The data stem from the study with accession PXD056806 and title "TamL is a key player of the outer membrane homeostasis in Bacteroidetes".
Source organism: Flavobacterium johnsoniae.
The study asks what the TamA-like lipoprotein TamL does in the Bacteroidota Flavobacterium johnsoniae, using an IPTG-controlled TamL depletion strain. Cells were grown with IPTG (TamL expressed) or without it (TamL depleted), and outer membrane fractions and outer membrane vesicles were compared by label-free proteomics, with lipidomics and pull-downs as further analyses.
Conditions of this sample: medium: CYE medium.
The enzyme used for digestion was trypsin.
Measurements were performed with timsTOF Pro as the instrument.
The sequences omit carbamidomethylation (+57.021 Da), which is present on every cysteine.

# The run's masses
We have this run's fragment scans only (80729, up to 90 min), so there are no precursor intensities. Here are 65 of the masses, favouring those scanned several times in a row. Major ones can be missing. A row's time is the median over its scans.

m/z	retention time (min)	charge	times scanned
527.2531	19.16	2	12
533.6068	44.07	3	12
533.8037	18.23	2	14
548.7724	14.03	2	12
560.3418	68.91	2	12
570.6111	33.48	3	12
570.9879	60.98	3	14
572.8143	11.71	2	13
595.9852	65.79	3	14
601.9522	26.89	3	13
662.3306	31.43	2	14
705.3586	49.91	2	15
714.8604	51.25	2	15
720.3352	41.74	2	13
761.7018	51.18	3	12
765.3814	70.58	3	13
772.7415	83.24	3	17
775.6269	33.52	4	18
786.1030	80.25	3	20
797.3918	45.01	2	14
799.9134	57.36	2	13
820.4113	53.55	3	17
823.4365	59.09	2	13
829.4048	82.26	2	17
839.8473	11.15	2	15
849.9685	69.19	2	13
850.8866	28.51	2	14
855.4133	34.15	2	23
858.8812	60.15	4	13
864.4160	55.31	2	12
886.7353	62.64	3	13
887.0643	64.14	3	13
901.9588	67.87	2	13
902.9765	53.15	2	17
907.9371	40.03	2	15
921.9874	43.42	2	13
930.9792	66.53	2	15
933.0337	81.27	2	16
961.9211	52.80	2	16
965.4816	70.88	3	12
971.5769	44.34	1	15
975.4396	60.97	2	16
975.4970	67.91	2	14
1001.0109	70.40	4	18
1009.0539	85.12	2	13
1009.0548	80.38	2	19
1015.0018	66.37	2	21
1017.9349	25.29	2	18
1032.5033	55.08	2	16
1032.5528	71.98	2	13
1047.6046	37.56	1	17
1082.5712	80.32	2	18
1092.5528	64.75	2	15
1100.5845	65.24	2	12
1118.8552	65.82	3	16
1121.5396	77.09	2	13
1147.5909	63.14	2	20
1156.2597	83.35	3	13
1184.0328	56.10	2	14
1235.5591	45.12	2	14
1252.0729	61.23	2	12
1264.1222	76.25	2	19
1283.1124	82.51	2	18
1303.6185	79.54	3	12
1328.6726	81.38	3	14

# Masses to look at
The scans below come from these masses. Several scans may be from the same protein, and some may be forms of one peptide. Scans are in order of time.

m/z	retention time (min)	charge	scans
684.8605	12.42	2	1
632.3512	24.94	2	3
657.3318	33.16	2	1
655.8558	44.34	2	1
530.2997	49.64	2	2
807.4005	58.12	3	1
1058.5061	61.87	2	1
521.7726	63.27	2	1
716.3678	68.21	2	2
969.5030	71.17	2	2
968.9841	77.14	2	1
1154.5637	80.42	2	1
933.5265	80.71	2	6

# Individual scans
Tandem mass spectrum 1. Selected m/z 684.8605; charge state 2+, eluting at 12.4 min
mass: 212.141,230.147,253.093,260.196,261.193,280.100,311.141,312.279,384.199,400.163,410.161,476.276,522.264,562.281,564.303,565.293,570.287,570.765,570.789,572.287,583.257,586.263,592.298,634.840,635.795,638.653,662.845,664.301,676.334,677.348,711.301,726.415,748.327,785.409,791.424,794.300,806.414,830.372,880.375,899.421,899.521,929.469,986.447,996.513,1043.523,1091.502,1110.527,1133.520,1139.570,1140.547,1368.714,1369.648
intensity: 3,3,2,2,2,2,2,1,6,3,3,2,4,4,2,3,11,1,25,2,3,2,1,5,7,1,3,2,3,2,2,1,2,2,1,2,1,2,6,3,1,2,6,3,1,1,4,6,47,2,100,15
Ranking:
- TKPNHDISTDLK, 0.90
Protein: ATP-dependent RNA helicase DeaD (SAMN05444388_110135, A0A1M5SU20)
Annotated peaks:
1368.714	p
1139.570	y10
570.287	y10 2+
230.147	b2
676.334	p-NH3 2+
212.141	b2-H2O
664.301	internal PNHDIS
260.196	y2
476.276	y4
806.414	b7
791.424	y7
1091.502	b10-H2O

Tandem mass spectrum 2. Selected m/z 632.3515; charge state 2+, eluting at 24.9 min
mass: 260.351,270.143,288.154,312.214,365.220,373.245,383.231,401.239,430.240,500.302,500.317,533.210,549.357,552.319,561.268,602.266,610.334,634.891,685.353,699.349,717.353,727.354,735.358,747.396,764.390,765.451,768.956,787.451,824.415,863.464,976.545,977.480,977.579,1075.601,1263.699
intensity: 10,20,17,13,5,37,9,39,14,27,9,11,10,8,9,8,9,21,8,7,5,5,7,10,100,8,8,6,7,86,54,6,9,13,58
Ranking:
- TSVIVPDNYKK, 0.99
Protein: Candidate esterase Carbohydrate esterase family 1 (Fjoh_4810, A5FAG7)
Annotated peaks:
764.390	y6
863.464	y7
1263.699	p
976.545	y8
401.239	b4
373.245	a4
500.302	b5
270.143	b3-H2O
288.154	b3
1075.601	y9
383.231	b4-H2O
552.319	y4

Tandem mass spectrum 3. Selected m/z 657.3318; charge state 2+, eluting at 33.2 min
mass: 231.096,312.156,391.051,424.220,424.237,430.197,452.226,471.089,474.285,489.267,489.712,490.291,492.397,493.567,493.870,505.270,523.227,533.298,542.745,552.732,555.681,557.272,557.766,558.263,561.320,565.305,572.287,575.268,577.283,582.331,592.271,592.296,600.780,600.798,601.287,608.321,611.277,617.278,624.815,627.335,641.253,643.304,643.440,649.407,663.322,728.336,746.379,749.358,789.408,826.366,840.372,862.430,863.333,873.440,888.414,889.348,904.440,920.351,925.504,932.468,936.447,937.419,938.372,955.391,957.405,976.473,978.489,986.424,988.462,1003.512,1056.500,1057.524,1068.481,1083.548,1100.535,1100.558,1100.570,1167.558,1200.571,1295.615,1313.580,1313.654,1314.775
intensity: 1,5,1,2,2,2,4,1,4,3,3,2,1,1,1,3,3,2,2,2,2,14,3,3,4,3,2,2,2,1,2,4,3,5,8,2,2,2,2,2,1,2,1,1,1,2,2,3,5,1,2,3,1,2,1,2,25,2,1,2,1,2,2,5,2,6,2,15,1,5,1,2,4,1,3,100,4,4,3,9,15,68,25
Ranking:
- ISHNICDDLVK, 0.90
Protein: PKD domain containing protein (Fjoh_1123, A5FKW5)
Annotated peaks:
1313.654	p
557.272	y9 2+
976.473	y8
955.391	b8
474.285	y4
452.226	b4
1068.481	b9
1167.558	b10
565.305	b5
600.780	y10 2+
862.430	y7
749.358	y6
1200.571	y10
592.271	y10-NH3 2+
572.287	y5-NH3
840.372	b7
575.268	b10-H2O 2+
938.372	b8-NH3

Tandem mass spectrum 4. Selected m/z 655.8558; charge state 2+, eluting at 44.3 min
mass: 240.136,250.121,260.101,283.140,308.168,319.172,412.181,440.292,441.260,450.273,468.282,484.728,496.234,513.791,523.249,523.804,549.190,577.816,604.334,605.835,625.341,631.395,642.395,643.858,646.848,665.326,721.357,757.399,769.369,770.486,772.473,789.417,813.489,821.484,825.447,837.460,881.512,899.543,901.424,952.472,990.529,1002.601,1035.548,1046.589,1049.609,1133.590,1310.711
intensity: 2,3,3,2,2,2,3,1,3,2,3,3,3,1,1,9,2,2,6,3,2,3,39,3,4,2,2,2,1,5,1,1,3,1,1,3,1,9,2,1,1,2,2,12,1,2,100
Ranking:
- TYFEKPLLGSR, 0.99
Protein: PKD domain containing protein (Fjoh_1123, A5FKW5)
Annotated peaks:
1310.711	p
642.395	y6
1046.589	y9
523.804	y9 2+
899.543	y8
770.486	y7
646.848	p-H2O 2+
412.181	b3
468.282	internal EKPL
441.260	y8-H2O 2+
450.273	y8 2+
319.172	y3
881.512	y8-H2O

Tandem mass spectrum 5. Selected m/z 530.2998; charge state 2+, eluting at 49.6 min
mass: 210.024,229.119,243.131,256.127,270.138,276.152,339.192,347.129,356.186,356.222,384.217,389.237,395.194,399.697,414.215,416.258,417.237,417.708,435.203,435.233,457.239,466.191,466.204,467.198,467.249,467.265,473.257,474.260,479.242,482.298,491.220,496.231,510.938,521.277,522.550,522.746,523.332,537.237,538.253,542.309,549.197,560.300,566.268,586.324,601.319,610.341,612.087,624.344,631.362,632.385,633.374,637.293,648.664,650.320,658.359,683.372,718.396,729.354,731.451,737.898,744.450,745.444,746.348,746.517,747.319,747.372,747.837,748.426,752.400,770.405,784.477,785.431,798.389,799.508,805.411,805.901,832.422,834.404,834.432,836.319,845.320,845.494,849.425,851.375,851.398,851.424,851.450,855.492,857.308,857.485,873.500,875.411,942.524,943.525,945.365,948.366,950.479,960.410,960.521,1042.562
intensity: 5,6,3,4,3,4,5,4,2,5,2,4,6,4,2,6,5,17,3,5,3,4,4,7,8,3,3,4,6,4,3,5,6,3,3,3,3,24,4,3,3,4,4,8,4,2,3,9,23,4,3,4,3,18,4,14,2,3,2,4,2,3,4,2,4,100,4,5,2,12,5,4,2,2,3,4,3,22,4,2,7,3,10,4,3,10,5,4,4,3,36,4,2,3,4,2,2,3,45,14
Ranking:
- VSEILEIEK, 0.99
Protein: Hypothetical lipoprotein (Fjoh_0971, A5FLB3)
Annotated peaks:
960.521	y8
873.500	y7
631.362	y5
389.237	y3
855.492	y7-H2O
276.152	y2
542.309	b5
942.524	y8-H2O
744.450	y6

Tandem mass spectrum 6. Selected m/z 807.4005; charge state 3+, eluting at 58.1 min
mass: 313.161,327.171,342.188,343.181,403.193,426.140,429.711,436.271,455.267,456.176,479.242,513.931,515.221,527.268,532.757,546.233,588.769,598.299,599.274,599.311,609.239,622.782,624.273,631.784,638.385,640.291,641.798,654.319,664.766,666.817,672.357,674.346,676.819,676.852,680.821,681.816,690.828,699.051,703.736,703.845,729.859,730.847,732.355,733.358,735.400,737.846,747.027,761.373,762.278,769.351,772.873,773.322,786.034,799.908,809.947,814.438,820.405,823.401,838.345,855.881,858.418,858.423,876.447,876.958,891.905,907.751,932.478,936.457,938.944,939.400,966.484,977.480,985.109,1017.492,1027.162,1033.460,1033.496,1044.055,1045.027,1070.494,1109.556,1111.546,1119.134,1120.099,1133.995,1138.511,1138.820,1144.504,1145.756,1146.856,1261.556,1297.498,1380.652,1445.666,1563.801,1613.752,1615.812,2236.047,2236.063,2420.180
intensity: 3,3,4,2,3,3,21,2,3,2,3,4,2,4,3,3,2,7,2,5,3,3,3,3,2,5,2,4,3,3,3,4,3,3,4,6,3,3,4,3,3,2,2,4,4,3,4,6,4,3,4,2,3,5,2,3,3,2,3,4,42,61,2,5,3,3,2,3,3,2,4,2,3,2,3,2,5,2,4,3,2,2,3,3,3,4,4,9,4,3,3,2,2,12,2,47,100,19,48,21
Ranking:
- AIPMLLAHGNNDDTVPYAAGSHR, 0.90
Protein: a variant or close relative of Esterase (BKM63_02045, A0A1J7BZG0)
Annotated peaks:
858.423	y8
2236.063	y21
429.711	y8 2+
2420.180	p
1445.666	b14-H2O
598.299	y6
681.816	b13 2+
761.373	y7
527.268	y5
772.873	b15-H2O 2+
855.881	y16 2+
938.944	b18-NH3 2+
479.242	y9 2+
455.267	internal IPML
732.355	b14 2+

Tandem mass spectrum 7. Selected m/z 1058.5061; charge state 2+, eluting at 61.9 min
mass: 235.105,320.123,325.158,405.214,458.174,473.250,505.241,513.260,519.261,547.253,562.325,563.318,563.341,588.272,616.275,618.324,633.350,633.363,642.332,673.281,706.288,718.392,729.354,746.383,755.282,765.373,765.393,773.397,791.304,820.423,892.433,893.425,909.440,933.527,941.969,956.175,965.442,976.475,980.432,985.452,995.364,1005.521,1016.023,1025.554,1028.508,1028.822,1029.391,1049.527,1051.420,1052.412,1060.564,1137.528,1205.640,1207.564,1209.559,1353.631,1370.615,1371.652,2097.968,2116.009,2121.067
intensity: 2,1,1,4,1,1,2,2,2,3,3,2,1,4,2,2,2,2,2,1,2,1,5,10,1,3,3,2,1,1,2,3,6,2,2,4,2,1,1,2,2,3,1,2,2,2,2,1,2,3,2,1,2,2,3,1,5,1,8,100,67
Ranking:
- AYGINNIYACEDVAGTGISK, 0.90
Protein: PKD domain containing protein (Fjoh_1123, A5FKW5)
Annotated peaks:
2116.009	p
746.383	b7
909.440	b8
729.354	b7-NH3
1370.615	y13
405.214	b4
562.325	y6
892.433	b8-NH3
616.275	b6-NH3
633.363	y7
1207.564	y12
235.105	b2
519.261	b5
718.392	a7

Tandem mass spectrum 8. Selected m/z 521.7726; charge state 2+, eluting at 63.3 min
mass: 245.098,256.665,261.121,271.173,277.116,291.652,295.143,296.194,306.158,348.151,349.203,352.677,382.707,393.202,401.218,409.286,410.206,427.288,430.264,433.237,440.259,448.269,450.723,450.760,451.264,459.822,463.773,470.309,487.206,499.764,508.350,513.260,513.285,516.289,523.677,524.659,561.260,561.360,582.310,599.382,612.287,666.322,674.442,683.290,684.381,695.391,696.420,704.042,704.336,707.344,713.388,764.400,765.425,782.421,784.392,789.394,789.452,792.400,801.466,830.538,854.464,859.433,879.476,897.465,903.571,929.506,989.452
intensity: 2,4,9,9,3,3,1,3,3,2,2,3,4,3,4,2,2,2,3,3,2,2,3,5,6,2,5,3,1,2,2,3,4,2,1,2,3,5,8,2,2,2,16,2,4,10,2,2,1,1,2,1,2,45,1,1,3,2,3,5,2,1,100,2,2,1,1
Ranking:
- YPSLMYLR, 0.98
Protein: DUF3570 domain-containing protein (Fjoh_3759, A5FDE8)
Annotated peaks:
879.476	y7
782.421	y6
695.391	y5
261.121	b2
271.173	y2-NH3
582.310	y4
451.264	y3
382.707	y6-H2O 2+
513.260	p-NH3 2+
291.652	y4 2+
348.151	b3
764.400	y6-H2O

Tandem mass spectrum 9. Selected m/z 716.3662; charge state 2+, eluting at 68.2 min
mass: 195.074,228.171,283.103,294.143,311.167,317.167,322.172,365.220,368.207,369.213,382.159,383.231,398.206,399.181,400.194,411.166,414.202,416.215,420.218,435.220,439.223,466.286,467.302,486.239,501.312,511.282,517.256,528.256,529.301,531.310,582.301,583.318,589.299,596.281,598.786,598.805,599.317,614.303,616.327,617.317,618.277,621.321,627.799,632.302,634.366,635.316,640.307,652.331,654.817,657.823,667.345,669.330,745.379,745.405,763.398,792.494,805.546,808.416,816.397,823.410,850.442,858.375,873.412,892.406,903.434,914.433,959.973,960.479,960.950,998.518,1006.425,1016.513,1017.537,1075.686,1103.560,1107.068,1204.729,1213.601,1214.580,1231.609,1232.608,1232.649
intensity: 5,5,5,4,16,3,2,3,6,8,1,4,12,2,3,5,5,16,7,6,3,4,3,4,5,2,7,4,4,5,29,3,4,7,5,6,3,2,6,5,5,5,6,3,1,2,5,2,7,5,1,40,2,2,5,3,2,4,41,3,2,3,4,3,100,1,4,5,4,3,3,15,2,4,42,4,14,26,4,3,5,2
Ranking:
- VTQSLSFSPFYR, 0.99
Protein: DUF3570 domain-containing protein (Fjoh_3759, A5FDE8)
Annotated peaks:
903.434	y7
1103.560	y9
816.397	y6
669.330	y5
582.301	y4
1213.601	y10-H2O
416.215	b4
311.167	b3-H2O
1016.513	y8
398.206	b4-H2O
616.327	b6
435.220	internal SLSF
763.398	b7
657.823	y11-H2O 2+
1214.580	y10-NH3
529.301	b5
400.194	y6-NH3 2+
1231.609	y10
998.518	y8-H2O
399.181	b4-NH3
511.282	b5-H2O
850.442	b8
745.379	b7-H2O

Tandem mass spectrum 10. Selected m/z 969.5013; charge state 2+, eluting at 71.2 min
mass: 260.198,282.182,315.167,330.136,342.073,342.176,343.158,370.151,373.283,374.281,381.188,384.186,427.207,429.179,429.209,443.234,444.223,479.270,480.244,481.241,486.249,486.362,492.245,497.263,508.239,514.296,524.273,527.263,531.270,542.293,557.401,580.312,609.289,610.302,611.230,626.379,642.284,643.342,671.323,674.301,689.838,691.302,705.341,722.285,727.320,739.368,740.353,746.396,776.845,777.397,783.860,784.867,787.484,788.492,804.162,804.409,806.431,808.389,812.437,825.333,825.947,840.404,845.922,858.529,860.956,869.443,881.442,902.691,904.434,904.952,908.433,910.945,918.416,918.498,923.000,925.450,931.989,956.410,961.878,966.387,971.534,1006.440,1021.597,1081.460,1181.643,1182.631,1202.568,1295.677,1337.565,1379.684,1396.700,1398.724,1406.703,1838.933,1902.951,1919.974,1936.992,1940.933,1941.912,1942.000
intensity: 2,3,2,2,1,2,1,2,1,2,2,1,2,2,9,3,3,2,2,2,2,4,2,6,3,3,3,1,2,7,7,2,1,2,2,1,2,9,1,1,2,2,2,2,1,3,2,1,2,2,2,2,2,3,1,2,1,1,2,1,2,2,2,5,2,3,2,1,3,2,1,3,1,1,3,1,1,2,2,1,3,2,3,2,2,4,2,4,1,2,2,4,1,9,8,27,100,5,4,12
Ranking:
- VTNNLTNCYAETALILK, 0.99
Protein: PKD domain containing protein (Fjoh_1123, A5FKW5)
Annotated peaks:
429.209	b4
1838.933	y16
643.342	b6
542.293	b5
557.401	y5
858.529	y8
1295.677	y11
486.362	y4
739.368	b7-H2O
869.443	y15 2+
524.273	b5-H2O
514.296	a5
1021.597	y9
740.353	b7-NH3
787.484	y7
315.167	b3
1181.643	y10
1396.700	y12
342.176	internal NNL
260.198	y2
1379.684	y12-NH3
812.437	y14 2+
746.396	y13-H2O 2+
373.283	y3

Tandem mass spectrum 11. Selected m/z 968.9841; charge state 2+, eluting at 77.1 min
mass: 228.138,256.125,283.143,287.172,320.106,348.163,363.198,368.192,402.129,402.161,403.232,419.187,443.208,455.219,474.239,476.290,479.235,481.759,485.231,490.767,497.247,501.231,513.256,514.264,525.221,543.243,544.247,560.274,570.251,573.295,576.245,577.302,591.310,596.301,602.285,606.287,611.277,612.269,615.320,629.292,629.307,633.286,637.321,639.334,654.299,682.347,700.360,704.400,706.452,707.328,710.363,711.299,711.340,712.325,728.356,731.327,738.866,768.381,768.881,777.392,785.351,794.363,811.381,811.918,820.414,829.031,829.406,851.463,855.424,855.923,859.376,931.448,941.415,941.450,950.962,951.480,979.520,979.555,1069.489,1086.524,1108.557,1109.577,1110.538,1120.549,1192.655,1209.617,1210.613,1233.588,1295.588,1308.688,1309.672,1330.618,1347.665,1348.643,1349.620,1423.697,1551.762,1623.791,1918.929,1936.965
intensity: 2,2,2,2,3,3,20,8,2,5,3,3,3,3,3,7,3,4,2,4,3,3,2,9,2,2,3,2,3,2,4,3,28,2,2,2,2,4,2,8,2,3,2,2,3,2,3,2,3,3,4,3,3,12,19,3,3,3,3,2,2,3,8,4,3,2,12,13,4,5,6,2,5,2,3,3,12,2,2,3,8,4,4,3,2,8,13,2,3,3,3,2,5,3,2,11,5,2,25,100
Ranking:
- NISAQDVTEQFIDLTSR, 0.99
Protein: Hypothetical lipoprotein (Fjoh_0971, A5FLB3)
Annotated peaks:
1936.965	p
591.310	y5
363.198	y3
728.356	b7
851.463	y7
829.406	b8
979.520	y8
1423.697	y12
514.264	b5
1108.557	y9
1209.617	y10
368.192	b4-H2O
811.381	b8-H2O
629.292	b6
476.290	y4
941.415	b9-NH3
1551.762	y13
855.923	y15 2+ isotope
402.161	internal SAQD
481.759	y8-NH3 2+
855.424	y15 2+
612.269	b6-NH3
811.918	y14 2+
711.340	b7-NH3
1308.688	y11
1086.524	b10
611.277	b6-H2O
1069.489	b10-NH3
573.295	y5-H2O
704.400	y6
228.138	b2
287.172	a3
596.301	y10-H2O 2+
1233.588	b11

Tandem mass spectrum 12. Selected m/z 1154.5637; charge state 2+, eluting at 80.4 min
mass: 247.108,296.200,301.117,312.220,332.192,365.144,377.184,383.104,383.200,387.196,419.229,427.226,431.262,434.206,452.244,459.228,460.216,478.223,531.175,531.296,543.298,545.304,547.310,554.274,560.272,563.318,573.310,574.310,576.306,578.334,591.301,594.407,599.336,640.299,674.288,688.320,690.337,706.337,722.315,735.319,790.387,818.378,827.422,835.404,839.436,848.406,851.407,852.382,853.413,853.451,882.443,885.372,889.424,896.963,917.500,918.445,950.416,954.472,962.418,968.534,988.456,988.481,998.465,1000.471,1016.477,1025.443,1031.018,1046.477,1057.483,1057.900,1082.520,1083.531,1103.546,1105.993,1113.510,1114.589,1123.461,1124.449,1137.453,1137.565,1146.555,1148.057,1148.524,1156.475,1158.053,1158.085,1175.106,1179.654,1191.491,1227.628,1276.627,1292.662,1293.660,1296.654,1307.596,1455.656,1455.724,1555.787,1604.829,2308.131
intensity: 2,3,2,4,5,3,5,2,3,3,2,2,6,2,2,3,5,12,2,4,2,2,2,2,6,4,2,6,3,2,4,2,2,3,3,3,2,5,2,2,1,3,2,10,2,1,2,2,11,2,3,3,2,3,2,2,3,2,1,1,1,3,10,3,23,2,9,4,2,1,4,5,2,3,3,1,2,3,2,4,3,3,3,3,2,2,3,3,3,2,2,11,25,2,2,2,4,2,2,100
Ranking:
- TFQTLDFYPINENFFVNAK, 0.99
Protein: DUF1684 domain-containing protein (SAMN05444388_11581, A0A1M5V0W2)
Annotated peaks:
2308.131	p
1016.477	b8
478.223	b4
1292.662	y11
853.413	b7
835.404	b7-H2O
998.465	b8-H2O
431.262	y4
706.337	b6
332.192	y3
377.184	b3
1083.531	y9 isotope
460.216	b4-H2O
1455.724	y12
1082.520	y9
988.481	a8
688.320	b6-H2O
1113.510	b9
839.436	y7
578.334	y5
573.310	b5-H2O

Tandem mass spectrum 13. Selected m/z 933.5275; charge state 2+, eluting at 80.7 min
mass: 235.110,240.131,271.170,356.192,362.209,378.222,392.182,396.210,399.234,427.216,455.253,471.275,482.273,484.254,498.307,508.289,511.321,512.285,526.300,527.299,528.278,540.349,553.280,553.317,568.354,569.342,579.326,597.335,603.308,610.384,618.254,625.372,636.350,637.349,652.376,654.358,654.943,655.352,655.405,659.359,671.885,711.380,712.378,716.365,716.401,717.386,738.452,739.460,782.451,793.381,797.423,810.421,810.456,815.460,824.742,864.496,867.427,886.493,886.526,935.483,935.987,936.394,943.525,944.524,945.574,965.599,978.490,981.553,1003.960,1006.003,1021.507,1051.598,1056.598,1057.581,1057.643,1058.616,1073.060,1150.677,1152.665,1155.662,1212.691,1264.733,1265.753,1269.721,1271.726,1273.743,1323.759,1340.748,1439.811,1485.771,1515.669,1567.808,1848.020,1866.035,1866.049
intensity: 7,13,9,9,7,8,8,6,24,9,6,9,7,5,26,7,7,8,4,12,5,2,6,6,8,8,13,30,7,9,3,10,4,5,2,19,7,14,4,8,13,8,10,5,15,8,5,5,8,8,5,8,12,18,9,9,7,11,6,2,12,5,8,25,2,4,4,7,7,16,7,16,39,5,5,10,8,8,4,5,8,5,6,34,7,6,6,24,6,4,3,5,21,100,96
Ranking: none found
Seems to contain ions of: GAGIGAVAGGVIGAVLGNNLGK/2 at m/z 933.03, with b5 356.192, b7 526.300, b8 597.335, b9 654.358, b10 711.380

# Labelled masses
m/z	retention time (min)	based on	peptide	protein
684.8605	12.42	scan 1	TKPNHDISTDLK	ATP-dependent RNA helicase DeaD (A0A1M5SU20)
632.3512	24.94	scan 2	TSVIVPDNYKK	Candidate esterase Carbohydrate esterase family 1 (A5FAG7)
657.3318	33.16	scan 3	ISHNICDDLVK	PKD domain containing protein (A5FKW5)
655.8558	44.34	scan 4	TYFEKPLLGSR	PKD domain containing protein (A5FKW5)
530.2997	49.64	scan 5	VSEILEIEK	Hypothetical lipoprotein (A5FLB3)
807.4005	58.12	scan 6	AIPMLLAHGNNDDTVPYAAGSHR	a variant or close relative of Esterase (A0A1J7BZG0)
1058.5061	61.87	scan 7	AYGINNIYACEDVAGTGISK	PKD domain containing protein (A5FKW5)
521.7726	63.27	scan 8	YPSLMYLR	DUF3570 domain-containing protein (A5FDE8)
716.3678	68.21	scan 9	VTQSLSFSPFYR	DUF3570 domain-containing protein (A5FDE8)
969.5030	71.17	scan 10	VTNNLTNCYAETALILK	PKD domain containing protein (A5FKW5)
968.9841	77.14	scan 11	NISAQDVTEQFIDLTSR	Hypothetical lipoprotein (A5FLB3)
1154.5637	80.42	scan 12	TFQTLDFYPINENFFVNAK	DUF1684 domain-containing protein (A0A1M5V0W2)
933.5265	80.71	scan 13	unlabelled	-

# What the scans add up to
- Scans 3, 4, 7 and 10: 4 peptides of PKD domain containing protein (Fjoh_1123, A5FKW5). These scans cover residues 106-116, 224-234, 498-517 and 752-768 of its 1097 residues.
- Scans 5 and 11: 2 peptides of Hypothetical lipoprotein (Fjoh_0971, A5FLB3). These scans cover residues 141-157 and 178-186 of its 282 residues.
- Scans 8 and 9: 2 peptides of DUF3570 domain-containing protein (Fjoh_3759, A5FDE8). These scans cover residues 120-127 and 300-311 of its 394 residues.